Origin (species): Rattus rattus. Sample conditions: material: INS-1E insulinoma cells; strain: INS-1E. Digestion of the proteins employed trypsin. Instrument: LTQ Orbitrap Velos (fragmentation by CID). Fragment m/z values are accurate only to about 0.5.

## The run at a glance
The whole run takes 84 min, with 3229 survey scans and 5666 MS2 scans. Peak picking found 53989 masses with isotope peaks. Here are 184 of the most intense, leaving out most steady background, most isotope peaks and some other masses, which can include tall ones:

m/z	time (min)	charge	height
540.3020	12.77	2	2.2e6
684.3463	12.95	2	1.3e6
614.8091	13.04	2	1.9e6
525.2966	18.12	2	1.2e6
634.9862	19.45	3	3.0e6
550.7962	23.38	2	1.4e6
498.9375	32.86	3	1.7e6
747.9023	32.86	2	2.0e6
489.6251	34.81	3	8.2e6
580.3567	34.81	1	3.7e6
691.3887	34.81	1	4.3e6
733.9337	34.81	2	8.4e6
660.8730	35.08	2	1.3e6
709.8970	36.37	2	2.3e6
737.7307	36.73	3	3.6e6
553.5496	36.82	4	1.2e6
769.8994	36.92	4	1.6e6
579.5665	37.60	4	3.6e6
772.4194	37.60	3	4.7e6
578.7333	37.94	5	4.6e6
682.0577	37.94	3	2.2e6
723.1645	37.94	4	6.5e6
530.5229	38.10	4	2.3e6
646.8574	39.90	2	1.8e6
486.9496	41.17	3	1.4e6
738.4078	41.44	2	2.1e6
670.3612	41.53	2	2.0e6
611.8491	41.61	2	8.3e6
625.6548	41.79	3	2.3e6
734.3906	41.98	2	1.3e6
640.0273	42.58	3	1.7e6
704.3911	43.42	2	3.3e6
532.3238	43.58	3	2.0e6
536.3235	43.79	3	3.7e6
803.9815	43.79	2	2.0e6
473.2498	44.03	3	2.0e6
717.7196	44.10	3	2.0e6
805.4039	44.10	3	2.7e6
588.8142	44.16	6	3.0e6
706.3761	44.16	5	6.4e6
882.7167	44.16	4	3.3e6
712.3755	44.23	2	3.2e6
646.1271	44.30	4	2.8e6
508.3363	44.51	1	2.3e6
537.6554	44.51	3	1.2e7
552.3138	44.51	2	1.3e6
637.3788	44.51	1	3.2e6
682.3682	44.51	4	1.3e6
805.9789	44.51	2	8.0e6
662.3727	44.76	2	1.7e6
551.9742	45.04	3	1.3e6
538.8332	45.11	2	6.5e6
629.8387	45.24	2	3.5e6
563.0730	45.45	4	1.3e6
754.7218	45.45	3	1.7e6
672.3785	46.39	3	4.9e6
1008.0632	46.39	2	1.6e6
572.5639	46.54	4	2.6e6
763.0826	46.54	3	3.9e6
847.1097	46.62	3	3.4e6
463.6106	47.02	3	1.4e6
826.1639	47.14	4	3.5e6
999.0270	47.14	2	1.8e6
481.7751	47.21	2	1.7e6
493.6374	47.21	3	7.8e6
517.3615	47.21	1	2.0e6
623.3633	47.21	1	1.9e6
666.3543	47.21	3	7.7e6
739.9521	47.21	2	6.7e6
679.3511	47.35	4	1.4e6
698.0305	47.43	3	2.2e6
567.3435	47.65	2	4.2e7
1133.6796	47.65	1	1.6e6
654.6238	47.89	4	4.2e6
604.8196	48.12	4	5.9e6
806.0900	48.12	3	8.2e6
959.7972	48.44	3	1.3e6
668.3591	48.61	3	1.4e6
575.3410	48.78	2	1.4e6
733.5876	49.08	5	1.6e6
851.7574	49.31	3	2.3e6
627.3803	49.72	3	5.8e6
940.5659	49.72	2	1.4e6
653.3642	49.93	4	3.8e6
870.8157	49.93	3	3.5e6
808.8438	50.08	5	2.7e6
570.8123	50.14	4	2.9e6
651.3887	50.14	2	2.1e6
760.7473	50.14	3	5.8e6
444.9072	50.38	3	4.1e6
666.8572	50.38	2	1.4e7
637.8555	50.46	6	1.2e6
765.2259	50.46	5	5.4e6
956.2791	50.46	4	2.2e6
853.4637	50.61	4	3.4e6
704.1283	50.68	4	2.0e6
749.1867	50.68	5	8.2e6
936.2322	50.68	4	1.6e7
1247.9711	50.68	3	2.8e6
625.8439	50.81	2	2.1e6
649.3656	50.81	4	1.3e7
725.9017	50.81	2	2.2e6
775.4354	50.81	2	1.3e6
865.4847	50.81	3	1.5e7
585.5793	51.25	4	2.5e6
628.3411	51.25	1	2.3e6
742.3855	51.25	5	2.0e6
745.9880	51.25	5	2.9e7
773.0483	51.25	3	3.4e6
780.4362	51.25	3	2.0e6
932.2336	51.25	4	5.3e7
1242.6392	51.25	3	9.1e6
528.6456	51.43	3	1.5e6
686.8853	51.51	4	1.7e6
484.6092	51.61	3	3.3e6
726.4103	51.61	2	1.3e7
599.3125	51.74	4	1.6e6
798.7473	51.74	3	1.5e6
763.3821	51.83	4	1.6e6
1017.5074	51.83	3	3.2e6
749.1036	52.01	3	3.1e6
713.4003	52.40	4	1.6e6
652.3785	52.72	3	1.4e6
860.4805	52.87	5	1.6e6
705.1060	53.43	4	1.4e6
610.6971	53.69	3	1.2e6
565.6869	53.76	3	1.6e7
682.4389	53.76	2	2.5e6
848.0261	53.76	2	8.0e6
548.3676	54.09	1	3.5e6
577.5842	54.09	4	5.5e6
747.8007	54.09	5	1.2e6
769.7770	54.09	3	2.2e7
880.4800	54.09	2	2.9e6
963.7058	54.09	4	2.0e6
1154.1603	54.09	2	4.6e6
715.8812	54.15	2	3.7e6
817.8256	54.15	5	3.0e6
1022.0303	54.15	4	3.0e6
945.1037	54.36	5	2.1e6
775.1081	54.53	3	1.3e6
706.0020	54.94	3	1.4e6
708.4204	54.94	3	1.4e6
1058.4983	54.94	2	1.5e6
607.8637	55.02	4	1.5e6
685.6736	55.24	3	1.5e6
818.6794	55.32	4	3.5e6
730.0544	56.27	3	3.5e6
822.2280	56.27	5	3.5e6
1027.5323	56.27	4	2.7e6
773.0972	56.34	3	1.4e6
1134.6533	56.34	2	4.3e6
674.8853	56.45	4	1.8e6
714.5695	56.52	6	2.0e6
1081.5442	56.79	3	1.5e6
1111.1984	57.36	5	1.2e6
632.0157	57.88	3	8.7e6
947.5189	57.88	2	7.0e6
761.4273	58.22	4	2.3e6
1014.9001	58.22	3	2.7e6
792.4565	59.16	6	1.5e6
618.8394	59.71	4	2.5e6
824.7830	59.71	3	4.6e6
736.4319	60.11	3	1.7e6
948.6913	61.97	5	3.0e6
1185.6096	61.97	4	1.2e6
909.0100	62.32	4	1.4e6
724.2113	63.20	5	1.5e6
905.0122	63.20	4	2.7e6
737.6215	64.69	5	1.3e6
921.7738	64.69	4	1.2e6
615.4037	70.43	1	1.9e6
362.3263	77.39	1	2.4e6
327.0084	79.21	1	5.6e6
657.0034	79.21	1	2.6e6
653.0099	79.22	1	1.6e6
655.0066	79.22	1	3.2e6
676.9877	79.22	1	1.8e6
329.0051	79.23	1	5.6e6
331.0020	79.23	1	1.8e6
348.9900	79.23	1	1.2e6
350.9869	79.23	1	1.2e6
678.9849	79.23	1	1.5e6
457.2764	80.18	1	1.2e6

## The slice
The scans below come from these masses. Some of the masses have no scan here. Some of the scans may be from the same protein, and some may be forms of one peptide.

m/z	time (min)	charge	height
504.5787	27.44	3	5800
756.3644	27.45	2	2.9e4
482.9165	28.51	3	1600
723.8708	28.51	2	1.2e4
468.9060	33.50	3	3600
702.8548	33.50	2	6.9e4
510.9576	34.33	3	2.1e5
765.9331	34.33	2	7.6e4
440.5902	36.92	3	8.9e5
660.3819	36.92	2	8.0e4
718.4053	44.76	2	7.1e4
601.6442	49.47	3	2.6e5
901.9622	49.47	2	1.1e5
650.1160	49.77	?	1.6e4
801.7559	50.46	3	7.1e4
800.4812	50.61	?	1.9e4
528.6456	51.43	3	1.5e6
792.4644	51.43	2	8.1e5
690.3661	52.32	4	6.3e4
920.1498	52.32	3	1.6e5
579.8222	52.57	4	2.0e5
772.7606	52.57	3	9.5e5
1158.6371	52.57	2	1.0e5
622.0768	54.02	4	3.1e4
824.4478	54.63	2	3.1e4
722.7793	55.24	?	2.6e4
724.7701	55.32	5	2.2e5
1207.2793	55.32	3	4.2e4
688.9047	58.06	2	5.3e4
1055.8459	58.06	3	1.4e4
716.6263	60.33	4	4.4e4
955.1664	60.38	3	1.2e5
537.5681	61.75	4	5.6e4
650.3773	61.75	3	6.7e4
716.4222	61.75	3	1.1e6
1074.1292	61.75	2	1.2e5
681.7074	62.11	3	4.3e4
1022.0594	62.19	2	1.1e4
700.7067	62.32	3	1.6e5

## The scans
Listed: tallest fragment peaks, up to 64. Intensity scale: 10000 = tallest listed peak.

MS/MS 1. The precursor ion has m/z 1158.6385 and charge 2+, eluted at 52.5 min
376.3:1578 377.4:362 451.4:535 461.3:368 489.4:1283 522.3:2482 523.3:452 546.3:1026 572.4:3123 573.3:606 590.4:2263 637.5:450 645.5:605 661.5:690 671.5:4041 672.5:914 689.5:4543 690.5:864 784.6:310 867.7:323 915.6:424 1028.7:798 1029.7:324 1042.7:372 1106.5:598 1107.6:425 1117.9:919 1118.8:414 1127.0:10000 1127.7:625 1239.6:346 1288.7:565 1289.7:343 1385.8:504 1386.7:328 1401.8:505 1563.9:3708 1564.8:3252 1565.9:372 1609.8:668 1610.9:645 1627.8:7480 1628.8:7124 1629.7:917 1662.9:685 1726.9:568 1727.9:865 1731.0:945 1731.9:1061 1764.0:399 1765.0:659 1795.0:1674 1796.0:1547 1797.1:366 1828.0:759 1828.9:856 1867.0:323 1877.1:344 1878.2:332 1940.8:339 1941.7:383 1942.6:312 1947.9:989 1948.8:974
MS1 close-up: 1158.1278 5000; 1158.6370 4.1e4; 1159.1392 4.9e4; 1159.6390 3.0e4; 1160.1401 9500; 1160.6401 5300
Candidates:
1. (+304.21)-ALTVPELTQQM(+15.99)FDAK(+304.21) - 0.99
From: Tubulin beta-4B chain (Tubb4b, Q6P9T8, Rattus norvegicus) (or a close relative)
Ions assigned:
| m/z | ion |
|---|---|
| 451.4 | y1 |
| 522.3 | y2 |
| 637.5 | y3 |
| 784.6 | y4 |
| 1288.7 | y8 |
| 1401.8 | y9 |
| 1627.8 | y11 |
| 1726.9 | y12 |
| 1828.0 | y13 |
| 376.3 | b1 |
| 489.4 | b2 |
| 590.4 | b3 |
| 689.5 | b4 |
| 915.6 | b6 |
| 1028.7 | b7 |
| 1385.8 | b10 |
| 1795.0 | b13 |
| 1042.7 | y6-NH3 |
| 1609.8 | y11-H2O |
| 572.4 | b3-H2O |
| 671.5 | b4-H2O |
| 1662.9 | b12-NH3 |
| 461.3 | a2 |
| 661.5 | a4 |
| 377.4 | b1 iso1 |
| 523.3 | y2 iso1 |
| 672.5 | b4-H2O iso1 |
| 690.5 | b4 iso1 |
| 1029.7 | b7 iso1 |
| 1289.7 | y8 iso1 |
| 1386.7 | b10 iso1 |
| 1628.8 | y11 iso1 |
| 1796.0 | b13 iso1 |
| 1828.9 | y13 iso1 |

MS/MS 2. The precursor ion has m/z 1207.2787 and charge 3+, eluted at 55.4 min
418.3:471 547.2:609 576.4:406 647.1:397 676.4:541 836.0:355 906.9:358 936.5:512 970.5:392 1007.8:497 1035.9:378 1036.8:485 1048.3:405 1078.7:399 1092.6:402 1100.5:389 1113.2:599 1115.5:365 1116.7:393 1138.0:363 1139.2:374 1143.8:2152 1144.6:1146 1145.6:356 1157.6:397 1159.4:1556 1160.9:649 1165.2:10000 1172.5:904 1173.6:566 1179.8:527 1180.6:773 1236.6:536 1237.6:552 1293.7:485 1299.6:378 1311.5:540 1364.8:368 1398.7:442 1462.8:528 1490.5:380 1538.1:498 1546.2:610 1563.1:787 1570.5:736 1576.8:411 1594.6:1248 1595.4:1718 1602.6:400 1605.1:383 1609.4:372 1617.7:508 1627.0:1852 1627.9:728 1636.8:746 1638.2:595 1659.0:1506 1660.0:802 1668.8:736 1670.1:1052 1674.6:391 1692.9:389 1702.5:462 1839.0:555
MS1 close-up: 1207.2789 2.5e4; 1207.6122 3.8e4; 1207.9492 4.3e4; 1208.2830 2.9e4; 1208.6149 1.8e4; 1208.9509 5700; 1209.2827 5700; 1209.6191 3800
Candidates: not identified

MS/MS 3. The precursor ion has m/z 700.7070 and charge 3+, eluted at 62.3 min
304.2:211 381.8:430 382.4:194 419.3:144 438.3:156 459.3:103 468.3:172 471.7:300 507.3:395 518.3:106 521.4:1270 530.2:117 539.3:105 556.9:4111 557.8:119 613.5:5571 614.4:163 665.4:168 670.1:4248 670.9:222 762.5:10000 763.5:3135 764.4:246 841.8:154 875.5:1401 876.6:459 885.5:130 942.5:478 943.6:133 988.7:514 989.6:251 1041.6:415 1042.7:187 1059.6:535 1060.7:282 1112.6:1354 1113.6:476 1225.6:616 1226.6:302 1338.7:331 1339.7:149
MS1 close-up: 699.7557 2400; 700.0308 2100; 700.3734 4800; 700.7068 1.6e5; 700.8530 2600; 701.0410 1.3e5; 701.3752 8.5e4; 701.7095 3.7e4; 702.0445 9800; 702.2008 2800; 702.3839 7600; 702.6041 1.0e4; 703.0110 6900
Candidates:
1. (+304.21)-M(+15.99)SC(+57.02)TVNVLNFYK(+304.21) - 0.90
From: Dedicator of cytokinesis 5 (Dock5, A0A8I5ZK89, Rattus norvegicus)
Ions assigned:
| m/z | ion |
|---|---|
| 875.5 | y4 |
| 988.7 | y5 |
| 507.3 | b6²⁺ |
| 1112.6 | b7 |
| 556.9 | b7²⁺ |
| 1225.6 | b8 |
| 613.5 | b8²⁺ |
| 670.1 | b9²⁺ |
| 521.4 | b2-H2O |
| 876.6 | y4 iso1 |
| 989.6 | y5 iso1 |
| 1113.6 | b7 iso1 |
| 1226.6 | b8 iso1 |

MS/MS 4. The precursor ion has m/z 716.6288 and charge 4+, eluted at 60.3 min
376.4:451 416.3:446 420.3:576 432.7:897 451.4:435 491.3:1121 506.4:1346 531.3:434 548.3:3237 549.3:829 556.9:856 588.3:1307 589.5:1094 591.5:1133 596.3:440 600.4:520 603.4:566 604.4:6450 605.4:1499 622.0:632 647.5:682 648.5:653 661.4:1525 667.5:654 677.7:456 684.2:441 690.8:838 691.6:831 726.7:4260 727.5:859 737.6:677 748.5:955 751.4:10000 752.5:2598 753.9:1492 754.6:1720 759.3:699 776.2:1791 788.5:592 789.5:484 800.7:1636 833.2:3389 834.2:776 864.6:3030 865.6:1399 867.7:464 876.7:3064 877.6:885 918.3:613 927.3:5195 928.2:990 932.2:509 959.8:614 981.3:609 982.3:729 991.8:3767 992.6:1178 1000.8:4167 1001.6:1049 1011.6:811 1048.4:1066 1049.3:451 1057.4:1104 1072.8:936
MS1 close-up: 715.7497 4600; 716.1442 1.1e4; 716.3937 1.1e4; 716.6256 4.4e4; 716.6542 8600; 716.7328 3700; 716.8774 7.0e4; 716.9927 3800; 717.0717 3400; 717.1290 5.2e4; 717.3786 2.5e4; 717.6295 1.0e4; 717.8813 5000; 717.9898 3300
Candidates:
1. (+304.21)-DAIFIM(+15.99)TSNVASDEIAQHALQLR - 0.99
From: Mitochondrial disaggregase (Clpb, Q9WTT2, Rattus norvegicus)
Ions assigned:
| m/z | ion |
|---|---|
| 416.3 | y3 |
| 600.4 | y5 |
| 737.6 | y6 |
| 647.5 | y11²⁺ |
| 690.8 | y12²⁺ |
| 726.7 | y13²⁺ |
| 776.2 | y14²⁺ |
| 833.2 | y15²⁺ |
| 876.7 | y16²⁺ |
| 927.3 | y17²⁺ |
| 1000.8 | y18²⁺ |
| 1057.4 | y19²⁺ |
| 420.3 | b1 |
| 491.3 | b2 |
| 604.4 | b3 |
| 751.4 | b4 |
| 864.6 | b5 |
| 1011.6 | b6 |
| 506.4 | b6²⁺ |
| 605.4 | b3 iso1 |
| 752.5 | b4 iso1 |

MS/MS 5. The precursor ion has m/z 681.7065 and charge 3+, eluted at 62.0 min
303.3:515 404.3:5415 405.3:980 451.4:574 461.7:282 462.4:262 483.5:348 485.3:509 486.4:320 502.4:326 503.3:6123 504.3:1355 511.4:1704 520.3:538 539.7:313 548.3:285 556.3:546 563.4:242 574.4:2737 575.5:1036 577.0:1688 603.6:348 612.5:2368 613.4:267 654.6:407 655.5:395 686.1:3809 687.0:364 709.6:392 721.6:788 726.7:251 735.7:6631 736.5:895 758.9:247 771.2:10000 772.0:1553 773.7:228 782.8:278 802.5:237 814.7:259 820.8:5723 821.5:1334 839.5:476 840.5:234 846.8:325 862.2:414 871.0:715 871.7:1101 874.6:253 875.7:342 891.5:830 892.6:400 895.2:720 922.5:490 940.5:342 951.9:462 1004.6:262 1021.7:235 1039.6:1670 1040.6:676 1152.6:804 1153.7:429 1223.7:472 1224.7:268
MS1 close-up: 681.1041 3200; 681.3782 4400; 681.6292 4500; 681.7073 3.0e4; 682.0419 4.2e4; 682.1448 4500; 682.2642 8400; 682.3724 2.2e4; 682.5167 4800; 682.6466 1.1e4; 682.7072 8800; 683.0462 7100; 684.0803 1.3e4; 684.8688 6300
Candidates:
1. (+304.21)-EELYTVLAM(+15.99)VAVTQR - 0.99
From: Synergin gamma (Synrg, Q9JKC9, Rattus norvegicus)
Ions assigned:
| m/z | ion |
|---|---|
| 303.3 | y2 |
| 404.3 | y3 |
| 503.3 | y4 |
| 574.4 | y5 |
| 891.5 | y8 |
| 1004.6 | y9 |
| 563.4 | b2 |
| 839.5 | b4 |
| 940.5 | b5 |
| 1039.6 | b6 |
| 1152.6 | b7 |
| 577.0 | b7²⁺ |
| 1223.7 | b8 |
| 612.5 | b8²⁺ |
| 686.1 | b9²⁺ |
| 735.7 | b10²⁺ |
| 771.2 | b11²⁺ |
| 820.8 | b12²⁺ |
| 485.3 | y4-H2O |
| 556.3 | y5-H2O |
| 922.5 | b5-H2O |
| 1021.7 | b6-H2O |
| 405.3 | y3 iso1 |
| 504.3 | y4 iso1 |
| 575.5 | y5 iso1 |
| 840.5 | b4 iso1 |
| 892.6 | y8 iso1 |
| 1040.6 | b6 iso1 |
| 1153.7 | b7 iso1 |
| 1224.7 | b8 iso1 |

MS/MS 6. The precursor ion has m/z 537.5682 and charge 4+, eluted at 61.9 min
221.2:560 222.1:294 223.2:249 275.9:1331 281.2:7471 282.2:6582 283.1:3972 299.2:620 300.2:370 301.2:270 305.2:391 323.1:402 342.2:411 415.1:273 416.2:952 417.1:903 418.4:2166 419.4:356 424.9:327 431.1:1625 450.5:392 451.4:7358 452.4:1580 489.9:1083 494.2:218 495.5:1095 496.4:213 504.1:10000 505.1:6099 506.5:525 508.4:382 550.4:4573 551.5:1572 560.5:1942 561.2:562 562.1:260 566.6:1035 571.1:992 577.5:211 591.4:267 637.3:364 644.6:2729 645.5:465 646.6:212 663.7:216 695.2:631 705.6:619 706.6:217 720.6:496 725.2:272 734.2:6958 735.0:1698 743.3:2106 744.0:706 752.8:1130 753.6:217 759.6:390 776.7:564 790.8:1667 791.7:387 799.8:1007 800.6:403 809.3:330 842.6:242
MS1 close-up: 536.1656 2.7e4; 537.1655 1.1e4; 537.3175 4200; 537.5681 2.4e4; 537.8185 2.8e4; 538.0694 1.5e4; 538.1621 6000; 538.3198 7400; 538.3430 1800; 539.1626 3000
Candidates:
1. (+304.21)-LLLDTFEYQGLVK(+304.21) - 0.99
From: Centromere protein V (Cenpv, D4A9A3, Rattus norvegicus)
Ions assigned:
| m/z | ion |
|---|---|
| 451.4 | y1 |
| 550.4 | y2 |
| 275.9 | y2²⁺ |
| 663.7 | y3 |
| 720.6 | y4 |
| 506.5 | y6²⁺ |
| 571.1 | y7²⁺ |
| 695.2 | y9²⁺ |
| 752.8 | y10²⁺ |
| 418.4 | b1 |
| 759.6 | b4 |
| 743.3 | b10²⁺ |
| 799.8 | b11²⁺ |
| 842.6 | b5-H2O |
| 495.5 | b6-H2O²⁺ |
| 734.2 | b10-H2O²⁺ |
| 644.6 | b3 or y8²⁺ |
| 419.4 | b1 iso1 |
| 452.4 | y1 iso1 |
| 551.5 | y2 iso1 |

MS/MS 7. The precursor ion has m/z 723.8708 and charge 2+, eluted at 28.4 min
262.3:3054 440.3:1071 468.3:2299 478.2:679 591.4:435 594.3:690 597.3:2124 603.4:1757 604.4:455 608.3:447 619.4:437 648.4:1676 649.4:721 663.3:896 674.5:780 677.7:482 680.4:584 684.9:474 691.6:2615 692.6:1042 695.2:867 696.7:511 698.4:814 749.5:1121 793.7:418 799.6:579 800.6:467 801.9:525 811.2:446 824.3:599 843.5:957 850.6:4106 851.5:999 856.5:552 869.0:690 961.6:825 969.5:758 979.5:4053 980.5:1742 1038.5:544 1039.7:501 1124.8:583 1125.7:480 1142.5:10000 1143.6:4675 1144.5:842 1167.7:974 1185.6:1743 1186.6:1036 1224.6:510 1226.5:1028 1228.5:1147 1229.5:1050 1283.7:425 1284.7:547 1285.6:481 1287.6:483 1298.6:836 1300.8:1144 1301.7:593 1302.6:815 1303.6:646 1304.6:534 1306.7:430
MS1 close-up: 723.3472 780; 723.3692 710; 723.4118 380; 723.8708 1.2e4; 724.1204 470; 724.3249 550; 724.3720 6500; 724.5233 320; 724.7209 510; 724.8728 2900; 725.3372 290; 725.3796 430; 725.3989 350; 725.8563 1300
Candidates:
1. (+304.21)-YETTGLSESR - 0.99
From: Syntaxin-binding protein 2 (Stxbp2, Q62753, Rattus norvegicus)
Ions assigned:
| m/z | ion |
|---|---|
| 262.3 | y2 |
| 478.2 | y4 |
| 591.4 | y5 |
| 648.4 | y6 |
| 749.5 | y7 |
| 850.6 | y8 |
| 979.5 | y9 |
| 468.3 | b1 |
| 597.3 | b2 |
| 698.4 | b3 |
| 799.6 | b4 |
| 856.5 | b5 |
| 969.5 | b6 |
| 1185.6 | b8 |
| 961.6 | y9-H2O |
| 680.4 | b3-H2O |
| 1038.5 | b7-H2O |
| 1167.7 | b8-H2O |
| 440.3 | a1 |
| 649.4 | y6 iso1 |
| 851.5 | y8 iso1 |
| 980.5 | y9 iso1 |
| 1186.6 | b8 iso1 |

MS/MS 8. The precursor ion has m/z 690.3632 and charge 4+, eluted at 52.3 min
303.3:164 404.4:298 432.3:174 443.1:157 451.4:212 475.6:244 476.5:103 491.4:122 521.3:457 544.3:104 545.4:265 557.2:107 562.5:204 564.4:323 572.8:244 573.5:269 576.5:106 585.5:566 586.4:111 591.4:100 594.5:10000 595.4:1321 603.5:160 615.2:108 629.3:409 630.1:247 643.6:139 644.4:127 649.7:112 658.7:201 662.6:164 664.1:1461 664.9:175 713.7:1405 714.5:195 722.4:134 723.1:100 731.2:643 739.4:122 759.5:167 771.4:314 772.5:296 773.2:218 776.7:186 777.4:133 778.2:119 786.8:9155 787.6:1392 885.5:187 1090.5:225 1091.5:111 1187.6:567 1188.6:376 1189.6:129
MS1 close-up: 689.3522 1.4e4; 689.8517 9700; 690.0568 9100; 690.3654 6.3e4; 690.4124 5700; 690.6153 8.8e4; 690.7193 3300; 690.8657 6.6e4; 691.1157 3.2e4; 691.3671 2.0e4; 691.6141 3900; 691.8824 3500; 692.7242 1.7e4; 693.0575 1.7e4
Candidates:
1. (+304.21)-TDLHPIYISVQPPSM(+15.99)DVLEQR - 0.99
From: Guanylate kinase (Guk1, A6HEY0, Rattus norvegicus)
Ions assigned:
| m/z | ion |
|---|---|
| 545.4 | y4 |
| 1090.5 | y9 |
| 1187.6 | y10 |
| 594.5 | y10²⁺ |
| 521.3 | b2 |
| 771.4 | b4 |
| 572.8 | b7²⁺ |
| 629.3 | b8²⁺ |
| 786.8 | b11²⁺ |
| 664.1 | b9-H2O²⁺ |
| 713.7 | b10-H2O²⁺ |
| 1091.5 | y9 iso1 |
| 1188.6 | y10 iso1 |

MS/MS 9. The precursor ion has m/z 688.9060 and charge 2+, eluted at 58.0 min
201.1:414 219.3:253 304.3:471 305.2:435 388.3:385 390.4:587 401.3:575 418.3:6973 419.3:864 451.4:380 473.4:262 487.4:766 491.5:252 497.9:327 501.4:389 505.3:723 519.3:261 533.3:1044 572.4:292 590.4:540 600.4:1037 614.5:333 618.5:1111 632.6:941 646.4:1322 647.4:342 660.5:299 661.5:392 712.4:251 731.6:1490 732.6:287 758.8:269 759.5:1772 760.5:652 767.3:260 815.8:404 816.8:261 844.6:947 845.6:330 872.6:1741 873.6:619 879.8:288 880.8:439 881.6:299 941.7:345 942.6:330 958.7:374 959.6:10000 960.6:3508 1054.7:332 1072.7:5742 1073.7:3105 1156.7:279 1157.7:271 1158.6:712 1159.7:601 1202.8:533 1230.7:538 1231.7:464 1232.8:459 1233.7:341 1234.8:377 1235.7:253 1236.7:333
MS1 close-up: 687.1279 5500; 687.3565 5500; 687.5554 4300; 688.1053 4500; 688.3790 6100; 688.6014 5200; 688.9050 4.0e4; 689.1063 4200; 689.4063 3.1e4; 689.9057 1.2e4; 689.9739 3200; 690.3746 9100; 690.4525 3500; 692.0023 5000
Candidates:
1. (+304.21)-LSLLLDNER - 0.99
From: Vacuolar protein sorting-associated protein 54 (Vps54, Q9JMK8, Rattus norvegicus)
Ions assigned:
| m/z | ion |
|---|---|
| 304.3 | y2 |
| 533.3 | y4 |
| 646.4 | y5 |
| 759.5 | y6 |
| 872.6 | y7 |
| 505.3 | b2 |
| 618.5 | b3 |
| 731.6 | b4 |
| 844.6 | b5 |
| 1202.8 | b8 |
| 401.3 | y3-NH3 |
| 487.4 | b2-H2O |
| 600.4 | b3-H2O |
| 941.7 | b6-H2O |
| 390.4 | a1 |
| 590.4 | a3 |
| 418.3 | b1 or y3 |
| 959.6 | y8 or b6 |
| 647.4 | y5 iso1 |
| 732.6 | b4 iso1 |
| 760.5 | y6 iso1 |
| 845.6 | b5 iso1 |
| 873.6 | y7 iso1 |

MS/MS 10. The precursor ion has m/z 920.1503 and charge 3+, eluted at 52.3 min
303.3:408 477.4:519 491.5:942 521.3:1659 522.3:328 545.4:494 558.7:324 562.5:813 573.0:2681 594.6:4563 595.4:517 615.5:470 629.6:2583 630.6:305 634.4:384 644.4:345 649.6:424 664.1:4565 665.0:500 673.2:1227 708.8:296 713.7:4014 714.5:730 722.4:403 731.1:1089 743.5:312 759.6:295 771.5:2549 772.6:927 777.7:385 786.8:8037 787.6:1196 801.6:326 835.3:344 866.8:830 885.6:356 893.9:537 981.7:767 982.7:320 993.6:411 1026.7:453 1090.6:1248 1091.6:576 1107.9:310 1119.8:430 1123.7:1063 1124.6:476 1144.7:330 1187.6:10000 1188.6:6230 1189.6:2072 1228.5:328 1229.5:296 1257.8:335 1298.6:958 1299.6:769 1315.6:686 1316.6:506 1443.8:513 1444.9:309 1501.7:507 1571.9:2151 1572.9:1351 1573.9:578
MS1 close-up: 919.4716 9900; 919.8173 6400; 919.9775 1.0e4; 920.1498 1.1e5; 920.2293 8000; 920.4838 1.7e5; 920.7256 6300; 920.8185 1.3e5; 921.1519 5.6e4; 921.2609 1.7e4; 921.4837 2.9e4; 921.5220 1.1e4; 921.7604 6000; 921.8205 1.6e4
The same neutral mass as scan 8, in a different charge state and at about the same time. Recurring here: that scan's b4, b7²⁺, b8²⁺, b11²⁺, y4, y9, y10 and y10²⁺.
Candidates:
1. (+304.21)-TDLHPIYISVQPPSM(+15.99)DVLEQR - 0.99
From: Guanylate kinase (Guk1, A6HEY0, Rattus norvegicus)
Ions assigned:
| m/z | ion |
|---|---|
| 303.3 | y2 |
| 545.4 | y4 |
| 644.4 | y5 |
| 759.6 | y6 |
| 993.6 | y8 |
| 1090.6 | y9 |
| 1187.6 | y10 |
| 594.6 | y10²⁺ |
| 1315.6 | y11 |
| 1501.7 | y13 |
| 1119.8 | y19²⁺ |
| 521.3 | b2 |
| 634.4 | b3 |
| 771.5 | b4 |
| 981.7 | b6 |
| 491.5 | b6²⁺ |
| 1144.7 | b7 |
| 573.0 | b7²⁺ |
| 1257.8 | b8 |
| 629.6 | b8²⁺ |
| 673.2 | b9²⁺ |
| 1443.8 | b10 |
| 722.4 | b10²⁺ |
| 1571.9 | b11 |
| 786.8 | b11²⁺ |
| 835.3 | b12²⁺ |
| 1107.9 | b17²⁺ |
| 1298.6 | y11-NH3 |
| 664.1 | b9-H2O²⁺ |
| 713.7 | b10-H2O²⁺ |
| 522.3 | b2 iso1 |
| 772.6 | b4 iso1 |
| 982.7 | b6 iso1 |
| 1091.6 | y9 iso1 |
| 1188.6 | y10 iso1 |
| 1299.6 | y11-NH3 iso1 |
| 1316.6 | y11 iso1 |
| 1444.9 | b10 iso1 |
| 1572.9 | b11 iso1 |

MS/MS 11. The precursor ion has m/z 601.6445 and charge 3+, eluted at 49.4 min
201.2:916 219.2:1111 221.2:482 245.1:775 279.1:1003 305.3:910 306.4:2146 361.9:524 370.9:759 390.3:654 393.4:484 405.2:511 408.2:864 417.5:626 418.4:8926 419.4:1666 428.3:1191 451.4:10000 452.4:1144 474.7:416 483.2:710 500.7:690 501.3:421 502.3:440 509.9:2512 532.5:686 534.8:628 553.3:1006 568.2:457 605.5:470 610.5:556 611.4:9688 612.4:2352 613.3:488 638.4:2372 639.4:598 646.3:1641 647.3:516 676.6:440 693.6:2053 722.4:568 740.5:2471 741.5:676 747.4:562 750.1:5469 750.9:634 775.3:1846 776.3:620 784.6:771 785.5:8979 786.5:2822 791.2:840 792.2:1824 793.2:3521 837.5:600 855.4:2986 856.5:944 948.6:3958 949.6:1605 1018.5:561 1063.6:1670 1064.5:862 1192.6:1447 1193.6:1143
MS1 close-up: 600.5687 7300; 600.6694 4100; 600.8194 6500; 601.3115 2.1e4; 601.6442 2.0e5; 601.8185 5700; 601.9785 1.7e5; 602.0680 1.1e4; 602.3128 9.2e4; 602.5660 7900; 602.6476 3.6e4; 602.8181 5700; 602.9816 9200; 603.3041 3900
Candidates:
1. (+304.21)-IYGFYDEC(+57.02)K(+304.21) - 0.99
From: Serine/threonine-protein phosphatase PP1-beta catalytic subunit (Ppp1cb, P62142, Rattus norvegicus) (or a close relative)
Ions assigned:
| m/z | ion |
|---|---|
| 451.4 | y1 |
| 611.4 | y2 |
| 306.4 | y2²⁺ |
| 740.5 | y3 |
| 370.9 | y3²⁺ |
| 855.4 | y4 |
| 428.3 | y4²⁺ |
| 1018.5 | y5 |
| 509.9 | y5²⁺ |
| 693.6 | y8²⁺ |
| 418.4 | b1 |
| 638.4 | b3 |
| 785.5 | b4 |
| 393.4 | b4²⁺ |
| 948.6 | b5 |
| 1063.6 | b6 |
| 532.5 | b6²⁺ |
| 1192.6 | b7 |
| 722.4 | y3-H2O |
| 837.5 | y4-H2O |
| 390.3 | a1 |
| 553.3 | a2 |
| 610.5 | a3 |
| 419.4 | b1 iso1 |
| 452.4 | y1 iso1 |
| 612.4 | y2 iso1 |
| 639.4 | b3 iso1 |
| 741.5 | y3 iso1 |
| 786.5 | b4 iso1 |
| 856.5 | y4 iso1 |
| 949.6 | b5 iso1 |
| 1064.5 | b6 iso1 |
| 1193.6 | b7 iso1 |

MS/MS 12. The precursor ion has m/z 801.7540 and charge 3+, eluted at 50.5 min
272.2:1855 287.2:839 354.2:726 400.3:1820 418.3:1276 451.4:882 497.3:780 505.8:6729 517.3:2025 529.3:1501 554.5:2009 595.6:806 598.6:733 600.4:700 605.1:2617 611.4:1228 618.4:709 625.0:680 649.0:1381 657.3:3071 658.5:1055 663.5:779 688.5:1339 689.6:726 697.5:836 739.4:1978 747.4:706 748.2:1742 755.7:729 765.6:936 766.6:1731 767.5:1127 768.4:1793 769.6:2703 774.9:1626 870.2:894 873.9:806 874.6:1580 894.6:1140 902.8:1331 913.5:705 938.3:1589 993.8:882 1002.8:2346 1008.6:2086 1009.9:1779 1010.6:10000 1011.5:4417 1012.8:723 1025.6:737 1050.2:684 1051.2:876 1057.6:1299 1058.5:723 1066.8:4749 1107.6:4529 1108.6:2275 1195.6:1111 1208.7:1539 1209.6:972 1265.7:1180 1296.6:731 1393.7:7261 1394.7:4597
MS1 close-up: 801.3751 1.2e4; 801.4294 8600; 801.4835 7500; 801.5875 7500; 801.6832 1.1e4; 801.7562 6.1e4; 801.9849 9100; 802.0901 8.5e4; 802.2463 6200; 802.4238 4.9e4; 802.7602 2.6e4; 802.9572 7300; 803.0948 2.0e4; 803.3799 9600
Candidates:
1. (+304.21)-LVTFENVTGQPQQGAEQPR - 0.99
From: Protein transport protein Sec31A (Sec31a, Q9Z2Q1, Rattus norvegicus)
Ions assigned:
| m/z | ion |
|---|---|
| 272.2 | y2 |
| 400.3 | y3 |
| 529.3 | y4 |
| 657.3 | y6 |
| 913.5 | y8 |
| 1010.6 | y9 |
| 505.8 | y9²⁺ |
| 1195.6 | y11 |
| 598.6 | y11²⁺ |
| 1296.6 | y12 |
| 649.0 | y12²⁺ |
| 755.7 | y14²⁺ |
| 418.3 | b1 |
| 517.3 | b2 |
| 618.4 | b3 |
| 765.6 | b4 |
| 894.6 | b5 |
| 1008.6 | b6 |
| 1107.6 | b7 |
| 554.5 | b7²⁺ |
| 1208.7 | b8 |
| 1265.7 | b9 |
| 1393.7 | b10 |
| 697.5 | b10²⁺ |
| 873.9 | b13²⁺ |
| 902.8 | b14²⁺ |
| 938.3 | b15²⁺ |
| 1002.8 | b16²⁺ |
| 1066.8 | b17²⁺ |
| 768.4 | y7-NH3 |
| 688.5 | b10-H2O²⁺ |
| 1057.6 | b17-H2O²⁺ |
| 993.8 | y18²⁺ or b16-H2O²⁺ |
| 658.5 | y6 iso1 |
| 1011.5 | y9 iso1 |
| 1108.6 | b7 iso1 |
| 1209.6 | b8 iso1 |
| 1394.7 | b10 iso1 |

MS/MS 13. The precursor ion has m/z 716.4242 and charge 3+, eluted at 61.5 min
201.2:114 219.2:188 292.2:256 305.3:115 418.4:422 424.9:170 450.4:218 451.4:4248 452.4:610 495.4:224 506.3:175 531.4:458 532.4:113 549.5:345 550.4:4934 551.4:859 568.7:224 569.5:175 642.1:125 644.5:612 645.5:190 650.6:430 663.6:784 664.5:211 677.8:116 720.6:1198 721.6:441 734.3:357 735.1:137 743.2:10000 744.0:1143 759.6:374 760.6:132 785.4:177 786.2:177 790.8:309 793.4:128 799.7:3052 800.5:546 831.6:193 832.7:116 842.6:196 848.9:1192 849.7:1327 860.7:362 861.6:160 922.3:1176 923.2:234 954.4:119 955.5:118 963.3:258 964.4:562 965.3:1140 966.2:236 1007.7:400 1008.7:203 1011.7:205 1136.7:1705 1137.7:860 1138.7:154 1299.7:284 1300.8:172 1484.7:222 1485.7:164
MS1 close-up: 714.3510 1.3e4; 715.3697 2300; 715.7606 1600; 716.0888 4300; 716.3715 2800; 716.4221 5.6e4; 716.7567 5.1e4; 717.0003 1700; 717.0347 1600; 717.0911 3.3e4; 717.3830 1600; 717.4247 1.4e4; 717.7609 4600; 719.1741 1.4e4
Same neutral mass as scan 6, in a different charge state and at about the same time. Recurring here: that scan's b1, b4, b10²⁺, b11²⁺, y1, y2, y3 and y4.
Candidates:
1. (+304.21)-LLLDTFEYQGLVK(+304.21) - 0.99
From: Centromere protein V (Cenpv, D4A9A3, Rattus norvegicus)
Ions assigned:
| m/z | ion |
|---|---|
| 451.4 | y1 |
| 550.4 | y2 |
| 663.6 | y3 |
| 720.6 | y4 |
| 1011.7 | y6 |
| 418.4 | b1 |
| 531.4 | b2 |
| 644.5 | b3 |
| 759.6 | b4 |
| 860.7 | b5 |
| 1007.7 | b6 |
| 1136.7 | b7 |
| 1299.7 | b8 |
| 650.6 | b8²⁺ |
| 1484.7 | b10 |
| 743.2 | b10²⁺ |
| 799.7 | b11²⁺ |
| 848.9 | b12²⁺ |
| 495.4 | b6-H2O²⁺ |
| 452.4 | y1 iso1 |
| 551.4 | y2 iso1 |
| 664.5 | y3 iso1 |
| 721.6 | y4 iso1 |
| 760.6 | b4 iso1 |
| 861.6 | b5 iso1 |
| 1008.7 | b6 iso1 |
| 1137.7 | b7 iso1 |
| 1300.8 | b8 iso1 |
| 1485.7 | b10 iso1 |

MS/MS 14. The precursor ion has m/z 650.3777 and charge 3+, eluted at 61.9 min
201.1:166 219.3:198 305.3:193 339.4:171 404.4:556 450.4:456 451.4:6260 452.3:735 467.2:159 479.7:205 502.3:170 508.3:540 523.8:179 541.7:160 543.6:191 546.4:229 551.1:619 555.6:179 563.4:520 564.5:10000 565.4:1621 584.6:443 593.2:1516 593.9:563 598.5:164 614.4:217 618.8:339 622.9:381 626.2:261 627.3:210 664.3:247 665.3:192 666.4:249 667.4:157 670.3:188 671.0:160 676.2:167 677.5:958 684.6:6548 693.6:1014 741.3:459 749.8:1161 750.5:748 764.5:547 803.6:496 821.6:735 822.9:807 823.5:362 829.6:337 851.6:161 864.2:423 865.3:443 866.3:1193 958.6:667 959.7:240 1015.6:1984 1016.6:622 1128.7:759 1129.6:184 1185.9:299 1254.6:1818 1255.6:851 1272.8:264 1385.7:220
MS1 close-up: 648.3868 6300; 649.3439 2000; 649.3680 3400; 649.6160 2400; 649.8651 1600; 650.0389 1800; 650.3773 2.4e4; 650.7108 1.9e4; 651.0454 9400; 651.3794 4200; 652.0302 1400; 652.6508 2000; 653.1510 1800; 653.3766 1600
Candidates:
1. (+304.21)-VFDYEGLGSLLK(+304.21) - 0.99
From: Dedicator of cytokinesis 5 (Dock5, A0A8I5ZK89, Rattus norvegicus)
Ions assigned:
| m/z | ion |
|---|---|
| 451.4 | y1 |
| 564.5 | y2 |
| 677.5 | y3 |
| 764.5 | y4 |
| 821.6 | y5 |
| 404.4 | b1 |
| 666.4 | b3 |
| 829.6 | b4 |
| 958.6 | b5 |
| 1015.6 | b6 |
| 508.3 | b6²⁺ |
| 1128.7 | b7 |
| 593.2 | b8²⁺ |
| 1272.8 | b9 |
| 1385.7 | b10 |
| 693.6 | b10²⁺ |
| 749.8 | b11²⁺ |
| 546.4 | y2-H2O |
| 803.6 | y5-H2O |
| 1254.6 | b9-H2O |
| 684.6 | b10-H2O²⁺ |
| 452.3 | y1 iso1 |
| 565.4 | y2 iso1 |
| 959.7 | b5 iso1 |
| 1016.6 | b6 iso1 |
| 1129.6 | b7 iso1 |
| 1255.6 | b9-H2O iso1 |

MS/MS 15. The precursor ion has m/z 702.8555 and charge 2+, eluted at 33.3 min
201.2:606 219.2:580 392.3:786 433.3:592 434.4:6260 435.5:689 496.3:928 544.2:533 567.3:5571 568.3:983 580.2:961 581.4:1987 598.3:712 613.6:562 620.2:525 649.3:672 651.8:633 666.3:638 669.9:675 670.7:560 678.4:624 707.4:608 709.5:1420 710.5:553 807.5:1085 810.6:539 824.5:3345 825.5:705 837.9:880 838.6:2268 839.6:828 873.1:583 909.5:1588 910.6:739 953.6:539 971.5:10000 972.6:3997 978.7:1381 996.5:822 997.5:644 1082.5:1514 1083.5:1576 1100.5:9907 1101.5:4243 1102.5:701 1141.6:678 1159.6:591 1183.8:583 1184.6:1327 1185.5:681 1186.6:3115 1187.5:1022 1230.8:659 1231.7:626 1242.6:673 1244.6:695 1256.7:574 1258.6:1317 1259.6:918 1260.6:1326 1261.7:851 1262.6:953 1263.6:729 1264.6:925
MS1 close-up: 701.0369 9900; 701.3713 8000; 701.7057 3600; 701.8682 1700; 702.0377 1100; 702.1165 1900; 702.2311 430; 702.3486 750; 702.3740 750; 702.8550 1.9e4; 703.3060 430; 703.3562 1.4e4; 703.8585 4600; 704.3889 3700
Candidates:
1. (+304.21)-EFQEASYAR - 0.99
From: Polyhomeotic homolog 1 (Phc1, A0A8I6AHM8, Rattus norvegicus)
Ions assigned:
| m/z | ion |
|---|---|
| 496.3 | y4 |
| 567.3 | y5 |
| 824.5 | y7 |
| 971.5 | y8 |
| 434.4 | b1 |
| 581.4 | b2 |
| 709.5 | b3 |
| 838.6 | b4 |
| 909.5 | b5 |
| 996.5 | b6 |
| 1159.6 | b7 |
| 1230.8 | b8 |
| 392.3 | y3-NH3 |
| 678.4 | y6-H2O |
| 953.6 | y8-H2O |
| 978.7 | b6-H2O |
| 1141.6 | b7-H2O |
| 435.5 | b1 iso1 |
| 568.3 | y5 iso1 |
| 710.5 | b3 iso1 |
| 825.5 | y7 iso1 |
| 839.6 | b4 iso1 |
| 910.6 | b5 iso1 |
| 972.6 | y8 iso1 |
| 997.5 | b6 iso1 |
| 1231.7 | b8 iso1 |

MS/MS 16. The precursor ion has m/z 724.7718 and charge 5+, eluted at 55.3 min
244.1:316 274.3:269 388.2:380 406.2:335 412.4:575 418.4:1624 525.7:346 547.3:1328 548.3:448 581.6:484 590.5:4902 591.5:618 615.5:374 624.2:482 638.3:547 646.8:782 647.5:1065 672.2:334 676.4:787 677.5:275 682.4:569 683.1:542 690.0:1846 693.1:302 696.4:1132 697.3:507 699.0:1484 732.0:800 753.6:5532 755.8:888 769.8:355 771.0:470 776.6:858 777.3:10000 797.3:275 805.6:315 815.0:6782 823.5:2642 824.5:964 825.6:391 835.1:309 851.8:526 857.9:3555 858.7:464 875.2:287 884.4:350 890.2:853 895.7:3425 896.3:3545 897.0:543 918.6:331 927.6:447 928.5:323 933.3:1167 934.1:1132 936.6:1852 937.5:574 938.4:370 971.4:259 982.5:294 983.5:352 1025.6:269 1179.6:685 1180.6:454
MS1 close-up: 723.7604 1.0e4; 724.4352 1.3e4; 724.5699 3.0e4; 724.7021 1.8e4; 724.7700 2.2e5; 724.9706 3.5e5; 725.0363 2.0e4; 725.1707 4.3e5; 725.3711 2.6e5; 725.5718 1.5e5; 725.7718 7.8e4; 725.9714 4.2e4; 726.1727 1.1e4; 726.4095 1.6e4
Candidates:
1. (+304.21)-LEEM(+15.99)INELAVAM(+31.99)TAVK(+304.21)HEQEYMEVR - 0.60
2. (+304.21)-LEEM(+15.99)INELAVAMTAVK(+304.21)HEQEYM(+31.99)EVR - 0.20
Positional isomers that this scan does not fully resolve.
From: Transmembrane emp24 domain-containing protein 2 (Tmed2, Q63524, Rattus norvegicus), if the peptide is right
Ions assigned for the leading candidate:
| m/z | ion |
|---|---|
| 274.3 | y2 |
| 696.4 | y14³⁺ |
| 857.9 | y19³⁺ |
| 895.7 | y20³⁺ |
| 933.3 | y21³⁺ |
| 418.4 | b1 |
| 547.3 | b2 |
| 676.4 | b3 |
| 823.5 | b4 |
| 936.6 | b5 |
| 1179.6 | b7 |
| 590.5 | b7²⁺ |
| 732.0 | b10²⁺ |
| 918.6 | b5-H2O |
| 548.3 | b2 iso1 |
| 677.5 | b3 iso1 |
| 824.5 | b4 iso1 |
| 1180.6 | b7 iso1 |

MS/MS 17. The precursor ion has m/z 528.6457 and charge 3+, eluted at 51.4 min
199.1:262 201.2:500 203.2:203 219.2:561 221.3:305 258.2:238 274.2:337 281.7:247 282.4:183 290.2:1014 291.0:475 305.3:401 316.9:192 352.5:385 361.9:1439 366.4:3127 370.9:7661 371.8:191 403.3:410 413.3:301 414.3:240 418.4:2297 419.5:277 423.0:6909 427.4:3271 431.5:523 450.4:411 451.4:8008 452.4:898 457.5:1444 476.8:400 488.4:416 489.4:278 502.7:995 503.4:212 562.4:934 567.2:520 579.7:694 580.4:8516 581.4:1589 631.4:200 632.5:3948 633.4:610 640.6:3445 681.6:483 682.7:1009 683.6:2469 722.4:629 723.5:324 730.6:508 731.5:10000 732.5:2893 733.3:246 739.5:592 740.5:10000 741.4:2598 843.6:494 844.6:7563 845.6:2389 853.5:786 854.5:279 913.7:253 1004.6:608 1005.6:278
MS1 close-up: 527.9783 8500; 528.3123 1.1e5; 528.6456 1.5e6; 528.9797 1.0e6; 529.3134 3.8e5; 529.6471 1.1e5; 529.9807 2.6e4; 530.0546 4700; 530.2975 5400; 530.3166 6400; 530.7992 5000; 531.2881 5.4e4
Candidates:
1. (+304.21)-LVDVIC(+57.02)EK(+304.21) - 0.99
From: Ras-related protein Rab-3A (Rab3a, P63012, Rattus norvegicus)
Ions assigned:
| m/z | ion |
|---|---|
| 451.4 | y1 |
| 580.4 | y2 |
| 740.5 | y3 |
| 370.9 | y3²⁺ |
| 853.5 | y4 |
| 427.4 | y4²⁺ |
| 476.8 | y5²⁺ |
| 418.4 | b1 |
| 632.5 | b3 |
| 731.5 | b4 |
| 366.4 | b4²⁺ |
| 844.6 | b5 |
| 423.0 | b5²⁺ |
| 1004.6 | b6 |
| 502.7 | b6²⁺ |
| 562.4 | y2-H2O |
| 722.4 | y3-H2O |
| 419.5 | b1 iso1 |
| 452.4 | y1 iso1 |
| 581.4 | y2 iso1 |
| 633.4 | b3 iso1 |
| 732.5 | b4 iso1 |
| 741.4 | y3 iso1 |
| 845.6 | b5 iso1 |
| 854.5 | y4 iso1 |
| 1005.6 | b6 iso1 |

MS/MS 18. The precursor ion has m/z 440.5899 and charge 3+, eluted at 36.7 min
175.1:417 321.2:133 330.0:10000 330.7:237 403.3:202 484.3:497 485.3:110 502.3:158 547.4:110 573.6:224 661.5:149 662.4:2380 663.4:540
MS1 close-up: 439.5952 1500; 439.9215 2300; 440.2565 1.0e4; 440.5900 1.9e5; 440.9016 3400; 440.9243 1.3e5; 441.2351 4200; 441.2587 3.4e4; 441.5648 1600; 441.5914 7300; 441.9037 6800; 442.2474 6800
Candidates:
1. (+304.21)-EIDVRIDR - 0.60
2. (+304.21)-EIDVRLDR - 0.35
Mass alone cannot separate the I and L versions.
From: Heterogeneous nuclear ribonucleoprotein M (Hnrnpm, Q62826, Rattus norvegicus)
Ions assigned for the leading candidate:
| m/z | ion |
|---|---|
| 175.1 | y1 |
| 403.3 | y3 |
| 330.0 | y5²⁺ |
| 547.4 | b2 |
| 662.4 | b3 |
| 573.6 | b7²⁺ |
| 663.4 | b3 iso1 |

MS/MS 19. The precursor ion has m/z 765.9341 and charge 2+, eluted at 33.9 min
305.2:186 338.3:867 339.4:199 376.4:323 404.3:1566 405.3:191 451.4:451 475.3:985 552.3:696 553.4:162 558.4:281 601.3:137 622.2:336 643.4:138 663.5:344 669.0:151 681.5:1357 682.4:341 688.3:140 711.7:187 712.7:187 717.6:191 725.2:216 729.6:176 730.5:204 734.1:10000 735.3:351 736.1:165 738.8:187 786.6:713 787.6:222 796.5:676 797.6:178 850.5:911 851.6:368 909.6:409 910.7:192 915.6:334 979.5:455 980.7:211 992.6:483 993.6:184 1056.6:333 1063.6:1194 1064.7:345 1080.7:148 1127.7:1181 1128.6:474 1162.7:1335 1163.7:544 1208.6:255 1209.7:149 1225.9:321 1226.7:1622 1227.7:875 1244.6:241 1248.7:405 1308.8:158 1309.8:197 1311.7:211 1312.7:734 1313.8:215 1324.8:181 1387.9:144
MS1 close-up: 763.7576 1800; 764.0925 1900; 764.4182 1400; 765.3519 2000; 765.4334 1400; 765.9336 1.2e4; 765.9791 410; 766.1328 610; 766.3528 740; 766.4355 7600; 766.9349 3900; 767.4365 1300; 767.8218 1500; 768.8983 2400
Candidates:
1. (+304.21)-VAM(+15.99)IDETK(+304.21) - 0.99
From: MICOS complex subunit Mic60 (Immt, Q3KR86, Rattus norvegicus)
Ions assigned:
| m/z | ion |
|---|---|
| 451.4 | y1 |
| 552.3 | y2 |
| 681.5 | y3 |
| 796.5 | y4 |
| 909.6 | y5 |
| 1056.6 | y6 |
| 1127.7 | y7 |
| 404.3 | b1 |
| 475.3 | b2 |
| 850.5 | b5 |
| 979.5 | b6 |
| 663.5 | y3-H2O |
| 376.4 | a1 |
| 405.3 | b1 iso1 |
| 553.4 | y2 iso1 |
| 682.4 | y3 iso1 |
| 797.6 | y4 iso1 |
| 851.6 | b5 iso1 |
| 910.7 | y5 iso1 |
| 1128.6 | y7 iso1 |

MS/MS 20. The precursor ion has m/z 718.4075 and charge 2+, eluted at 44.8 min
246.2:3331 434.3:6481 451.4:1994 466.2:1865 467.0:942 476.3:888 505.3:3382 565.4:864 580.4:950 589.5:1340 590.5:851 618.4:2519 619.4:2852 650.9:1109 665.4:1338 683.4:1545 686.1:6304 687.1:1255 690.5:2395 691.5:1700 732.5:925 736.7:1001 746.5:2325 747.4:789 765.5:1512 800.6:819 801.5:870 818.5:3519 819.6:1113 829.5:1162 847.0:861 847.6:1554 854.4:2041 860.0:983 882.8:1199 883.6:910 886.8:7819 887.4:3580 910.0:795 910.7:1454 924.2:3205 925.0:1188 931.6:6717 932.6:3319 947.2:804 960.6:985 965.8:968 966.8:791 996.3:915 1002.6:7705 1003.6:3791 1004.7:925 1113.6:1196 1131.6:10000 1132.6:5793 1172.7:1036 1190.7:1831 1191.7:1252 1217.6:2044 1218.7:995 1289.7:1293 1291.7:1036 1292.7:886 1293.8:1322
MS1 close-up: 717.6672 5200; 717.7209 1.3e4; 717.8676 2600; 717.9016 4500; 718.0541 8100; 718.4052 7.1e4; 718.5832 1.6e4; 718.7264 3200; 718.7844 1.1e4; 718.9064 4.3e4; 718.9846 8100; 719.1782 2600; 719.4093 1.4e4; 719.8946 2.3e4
Candidates:
1. (+304.21)-EALQTLTEAR - 0.99
From: Radical S-adenosyl methionine domain-containing protein (Rsad1, A0A8I6AFK0, Rattus norvegicus)
Ions assigned:
| m/z | ion |
|---|---|
| 246.2 | y2 |
| 476.3 | y4 |
| 589.5 | y5 |
| 690.5 | y6 |
| 818.5 | y7 |
| 931.6 | y8 |
| 466.2 | y8²⁺ |
| 1002.6 | y9 |
| 434.3 | b1 |
| 505.3 | b2 |
| 618.4 | b3 |
| 746.5 | b4 |
| 847.6 | b5 |
| 960.6 | b6 |
| 1190.7 | b8 |
| 829.5 | b5-H2O |
| 1172.7 | b8-H2O |
| 747.4 | b4 iso1 |
| 819.6 | y7 iso1 |
| 932.6 | y8 iso1 |
| 1003.6 | y9 iso1 |
| 1191.7 | b8 iso1 |

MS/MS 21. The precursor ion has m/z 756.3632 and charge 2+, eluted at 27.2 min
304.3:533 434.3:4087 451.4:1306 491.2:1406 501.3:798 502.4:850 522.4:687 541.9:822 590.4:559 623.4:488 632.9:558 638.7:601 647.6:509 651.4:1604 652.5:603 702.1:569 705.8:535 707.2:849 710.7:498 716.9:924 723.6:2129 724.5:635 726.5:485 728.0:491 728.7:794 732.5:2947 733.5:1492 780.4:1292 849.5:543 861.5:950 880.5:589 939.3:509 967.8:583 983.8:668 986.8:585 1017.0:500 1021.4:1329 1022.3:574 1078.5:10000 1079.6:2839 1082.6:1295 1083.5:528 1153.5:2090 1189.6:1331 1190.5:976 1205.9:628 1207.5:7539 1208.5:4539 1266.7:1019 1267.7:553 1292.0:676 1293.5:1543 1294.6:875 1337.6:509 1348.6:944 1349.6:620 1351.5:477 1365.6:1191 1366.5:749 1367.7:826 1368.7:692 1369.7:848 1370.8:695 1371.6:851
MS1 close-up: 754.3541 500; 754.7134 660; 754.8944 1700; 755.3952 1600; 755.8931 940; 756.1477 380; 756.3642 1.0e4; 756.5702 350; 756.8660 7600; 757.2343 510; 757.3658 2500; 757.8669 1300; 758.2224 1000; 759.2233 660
Candidates:
1. (+304.21)-EGC(+57.02)EC(+57.02)AAALAR - 0.99
From: Dynein, axonemal, assembly factor 5 (Dnaaf5, A0ABK0LDA6, Rattus norvegicus)
Ions assigned:
| m/z | ion |
|---|---|
| 501.3 | y5 |
| 732.5 | y7 |
| 861.5 | y8 |
| 1021.4 | y9 |
| 1078.5 | y10 |
| 434.3 | b1 |
| 491.2 | b2 |
| 651.4 | b3 |
| 780.4 | b4 |
| 1082.6 | b7 |
| 1153.5 | b8 |
| 1266.7 | b9 |
| 1337.6 | b10 |
| 502.4 | y9-H2O²⁺ |
| 623.4 | a3 |
| 652.5 | b3 iso1 |
| 733.5 | y7 iso1 |
| 1022.3 | y9 iso1 |
| 1079.6 | y10 iso1 |
| 1083.5 | b7 iso1 |
| 1267.7 | b9 iso1 |

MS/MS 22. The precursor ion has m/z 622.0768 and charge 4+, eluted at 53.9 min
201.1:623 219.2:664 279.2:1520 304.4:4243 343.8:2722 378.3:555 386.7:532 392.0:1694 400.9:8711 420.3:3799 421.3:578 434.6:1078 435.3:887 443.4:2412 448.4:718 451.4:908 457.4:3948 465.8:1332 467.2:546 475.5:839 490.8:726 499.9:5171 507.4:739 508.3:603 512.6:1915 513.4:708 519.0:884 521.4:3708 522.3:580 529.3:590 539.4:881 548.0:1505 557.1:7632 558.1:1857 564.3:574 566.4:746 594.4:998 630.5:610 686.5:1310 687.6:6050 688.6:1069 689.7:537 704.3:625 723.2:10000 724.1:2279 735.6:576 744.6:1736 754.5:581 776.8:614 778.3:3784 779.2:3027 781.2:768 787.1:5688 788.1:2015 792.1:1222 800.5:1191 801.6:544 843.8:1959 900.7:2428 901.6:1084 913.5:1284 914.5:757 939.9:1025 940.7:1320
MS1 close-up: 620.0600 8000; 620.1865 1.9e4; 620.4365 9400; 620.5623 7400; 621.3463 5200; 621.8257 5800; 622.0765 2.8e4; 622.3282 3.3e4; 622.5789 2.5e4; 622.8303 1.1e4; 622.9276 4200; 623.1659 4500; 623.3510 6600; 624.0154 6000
Candidates:
1. (+304.21)-DHENIQAFLDEFDK(+304.21)R - 0.99
From: Poly [ADP-ribose] polymerase (Parp14, F1LZ05, Rattus norvegicus)
Ions assigned:
| m/z | ion |
|---|---|
| 304.4 | y2²⁺ |
| 435.3 | y4²⁺ |
| 499.9 | y5²⁺ |
| 687.6 | y8²⁺ |
| 723.2 | y9²⁺ |
| 787.1 | y10²⁺ |
| 843.8 | y11²⁺ |
| 900.7 | y12²⁺ |
| 420.3 | b1 |
| 279.2 | b2²⁺ |
| 686.5 | b3 |
| 343.8 | b3²⁺ |
| 400.9 | b4²⁺ |
| 913.5 | b5 |
| 457.4 | b5²⁺ |
| 521.4 | b6²⁺ |
| 630.5 | b8²⁺ |
| 744.6 | b10²⁺ |
| 939.9 | b13²⁺ |
| 539.4 | b2-H2O |
| 548.0 | b7-H2O²⁺ |
| 529.3 | a2 |
| 557.1 | b7²⁺ or b2 |
| 421.3 | b1 iso1 |
| 914.5 | b5 iso1 |

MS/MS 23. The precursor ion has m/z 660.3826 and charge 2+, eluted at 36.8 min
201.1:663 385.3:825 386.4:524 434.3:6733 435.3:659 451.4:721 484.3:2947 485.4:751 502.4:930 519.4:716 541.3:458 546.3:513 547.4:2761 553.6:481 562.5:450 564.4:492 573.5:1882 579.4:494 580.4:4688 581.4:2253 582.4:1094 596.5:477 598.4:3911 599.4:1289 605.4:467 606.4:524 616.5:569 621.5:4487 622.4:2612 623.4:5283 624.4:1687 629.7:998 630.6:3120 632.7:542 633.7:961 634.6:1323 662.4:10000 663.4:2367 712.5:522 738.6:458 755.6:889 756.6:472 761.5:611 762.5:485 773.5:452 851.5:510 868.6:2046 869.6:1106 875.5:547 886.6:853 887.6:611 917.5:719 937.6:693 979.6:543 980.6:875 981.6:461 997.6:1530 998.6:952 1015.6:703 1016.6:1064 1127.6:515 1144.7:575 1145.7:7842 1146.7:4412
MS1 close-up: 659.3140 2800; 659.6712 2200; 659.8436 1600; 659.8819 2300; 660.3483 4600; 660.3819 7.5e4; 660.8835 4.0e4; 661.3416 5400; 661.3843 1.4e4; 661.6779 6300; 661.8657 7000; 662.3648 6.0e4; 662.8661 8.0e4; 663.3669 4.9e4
Candidates:
1. (+304.21)-EIDVRIDR - 0.60
2. (+304.21)-EIDVRLDR - 0.35
Mass alone cannot separate the I and L versions.
From: Heterogeneous nuclear ribonucleoprotein M (Hnrnpm, Q62826, Rattus norvegicus)
Ions assigned for the leading candidate:
| m/z | ion |
|---|---|
| 773.5 | y6 |
| 886.6 | y7 |
| 434.3 | b1 |
| 547.4 | b2 |
| 662.4 | b3 |
| 761.5 | b4 |
| 917.5 | b5 |
| 1145.7 | b7 |
| 573.5 | b7²⁺ |
| 385.3 | y3-H2O |
| 541.3 | y4-H2O |
| 755.6 | y6-H2O |
| 868.6 | y7-H2O |
| 1127.6 | b7-H2O |
| 519.4 | a2 |
| 634.6 | a3 |
| 435.3 | b1 iso1 |
| 663.4 | b3 iso1 |
| 869.6 | y7-H2O iso1 |
| 887.6 | y7 iso1 |
| 1146.7 | b7 iso1 |

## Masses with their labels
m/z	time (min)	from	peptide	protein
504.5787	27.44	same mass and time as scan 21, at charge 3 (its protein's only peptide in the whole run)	(+304.21)-EGC(+57.02)EC(+57.02)AAALAR	Dnaaf5 (rests on one peptide)
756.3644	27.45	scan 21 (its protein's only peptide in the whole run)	(+304.21)-EGC(+57.02)EC(+57.02)AAALAR	Dnaaf5 (rests on one peptide)
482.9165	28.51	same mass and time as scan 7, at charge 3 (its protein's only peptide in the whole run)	(+304.21)-YETTGLSESR	Stxbp2 (rests on one peptide)
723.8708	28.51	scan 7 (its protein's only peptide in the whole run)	(+304.21)-YETTGLSESR	Stxbp2 (rests on one peptide)
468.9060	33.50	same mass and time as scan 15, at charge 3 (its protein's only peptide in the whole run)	(+304.21)-EFQEASYAR	Phc1 (rests on one peptide)
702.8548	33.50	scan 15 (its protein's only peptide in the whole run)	(+304.21)-EFQEASYAR	Phc1 (rests on one peptide)
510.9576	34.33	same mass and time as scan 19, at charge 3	(+304.21)-VAM(+15.99)IDETK(+304.21)	Immt
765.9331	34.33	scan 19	(+304.21)-VAM(+15.99)IDETK(+304.21)	Immt
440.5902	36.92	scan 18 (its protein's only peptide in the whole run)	(+304.21)-EIDVRIDR (I or L uncertain)	Hnrnpm (rests on one peptide)
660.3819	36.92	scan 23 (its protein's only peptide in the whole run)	(+304.21)-EIDVRIDR (I or L uncertain)	Hnrnpm (rests on one peptide)
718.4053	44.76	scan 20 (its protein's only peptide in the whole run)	(+304.21)-EALQTLTEAR	Rsad1 (rests on one peptide)
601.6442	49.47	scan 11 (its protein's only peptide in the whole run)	(+304.21)-IYGFYDEC(+57.02)K(+304.21)	Ppp1cb (or a close relative) (rests on one peptide)
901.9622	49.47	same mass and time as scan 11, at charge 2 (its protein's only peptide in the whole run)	(+304.21)-IYGFYDEC(+57.02)K(+304.21)	Ppp1cb (or a close relative) (rests on one peptide)
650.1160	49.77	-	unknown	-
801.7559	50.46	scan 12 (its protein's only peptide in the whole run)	(+304.21)-LVTFENVTGQPQQGAEQPR	Sec31a (rests on one peptide)
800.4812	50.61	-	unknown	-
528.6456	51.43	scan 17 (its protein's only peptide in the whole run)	(+304.21)-LVDVIC(+57.02)EK(+304.21)	Rab3a (rests on one peptide)
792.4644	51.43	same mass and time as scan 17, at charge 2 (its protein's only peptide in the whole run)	(+304.21)-LVDVIC(+57.02)EK(+304.21)	Rab3a (rests on one peptide)
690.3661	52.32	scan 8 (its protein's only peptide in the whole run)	(+304.21)-TDLHPIYISVQPPSM(+15.99)DVLEQR	Guk1 (rests on one peptide)
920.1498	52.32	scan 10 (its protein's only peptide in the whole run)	(+304.21)-TDLHPIYISVQPPSM(+15.99)DVLEQR	Guk1 (rests on one peptide)
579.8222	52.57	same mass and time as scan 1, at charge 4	(+304.21)-ALTVPELTQQM(+15.99)FDAK(+304.21)	Tubb4b (or a close relative)
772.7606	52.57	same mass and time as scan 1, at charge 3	(+304.21)-ALTVPELTQQM(+15.99)FDAK(+304.21)	Tubb4b (or a close relative)
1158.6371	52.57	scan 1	(+304.21)-ALTVPELTQQM(+15.99)FDAK(+304.21)	Tubb4b (or a close relative)
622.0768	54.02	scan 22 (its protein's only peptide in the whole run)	(+304.21)-DHENIQAFLDEFDK(+304.21)R	Parp14 (rests on one peptide)
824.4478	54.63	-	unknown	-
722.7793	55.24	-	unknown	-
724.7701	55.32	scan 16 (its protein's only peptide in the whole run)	(+304.21)-LEEM(+15.99)INELAVAM(+31.99)TAVK(+304.21)HEQEYMEVR (uncertain)	Tmed2, if the peptide is right (rests on one peptide)
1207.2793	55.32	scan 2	unknown	-
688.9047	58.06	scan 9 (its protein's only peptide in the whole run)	(+304.21)-LSLLLDNER	Vps54 (rests on one peptide)
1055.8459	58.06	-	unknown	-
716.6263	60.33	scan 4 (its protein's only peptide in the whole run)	(+304.21)-DAIFIM(+15.99)TSNVASDEIAQHALQLR	Clpb (rests on one peptide)
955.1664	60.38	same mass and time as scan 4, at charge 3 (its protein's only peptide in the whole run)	(+304.21)-DAIFIM(+15.99)TSNVASDEIAQHALQLR	Clpb (rests on one peptide)
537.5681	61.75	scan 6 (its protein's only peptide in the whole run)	(+304.21)-LLLDTFEYQGLVK(+304.21)	Cenpv (rests on one peptide)
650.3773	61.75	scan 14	(+304.21)-VFDYEGLGSLLK(+304.21)	Dock5
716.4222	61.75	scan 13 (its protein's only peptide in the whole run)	(+304.21)-LLLDTFEYQGLVK(+304.21)	Cenpv (rests on one peptide)
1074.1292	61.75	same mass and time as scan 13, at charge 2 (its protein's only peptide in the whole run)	(+304.21)-LLLDTFEYQGLVK(+304.21)	Cenpv (rests on one peptide)
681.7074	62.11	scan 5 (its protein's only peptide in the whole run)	(+304.21)-EELYTVLAM(+15.99)VAVTQR	Synrg (rests on one peptide)
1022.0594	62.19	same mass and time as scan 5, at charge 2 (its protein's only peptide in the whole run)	(+304.21)-EELYTVLAM(+15.99)VAVTQR	Synrg (rests on one peptide)
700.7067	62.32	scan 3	(+304.21)-M(+15.99)SC(+57.02)TVNVLNFYK(+304.21)	Dock5

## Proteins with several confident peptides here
- Scans 3 and 14: 2 peptides of Dedicator of cytokinesis 5 (Dock5, A0A8I5ZK89, Rattus norvegicus). These scans cover residues 1221-1232 and 1332-1343 of its 1868 residues.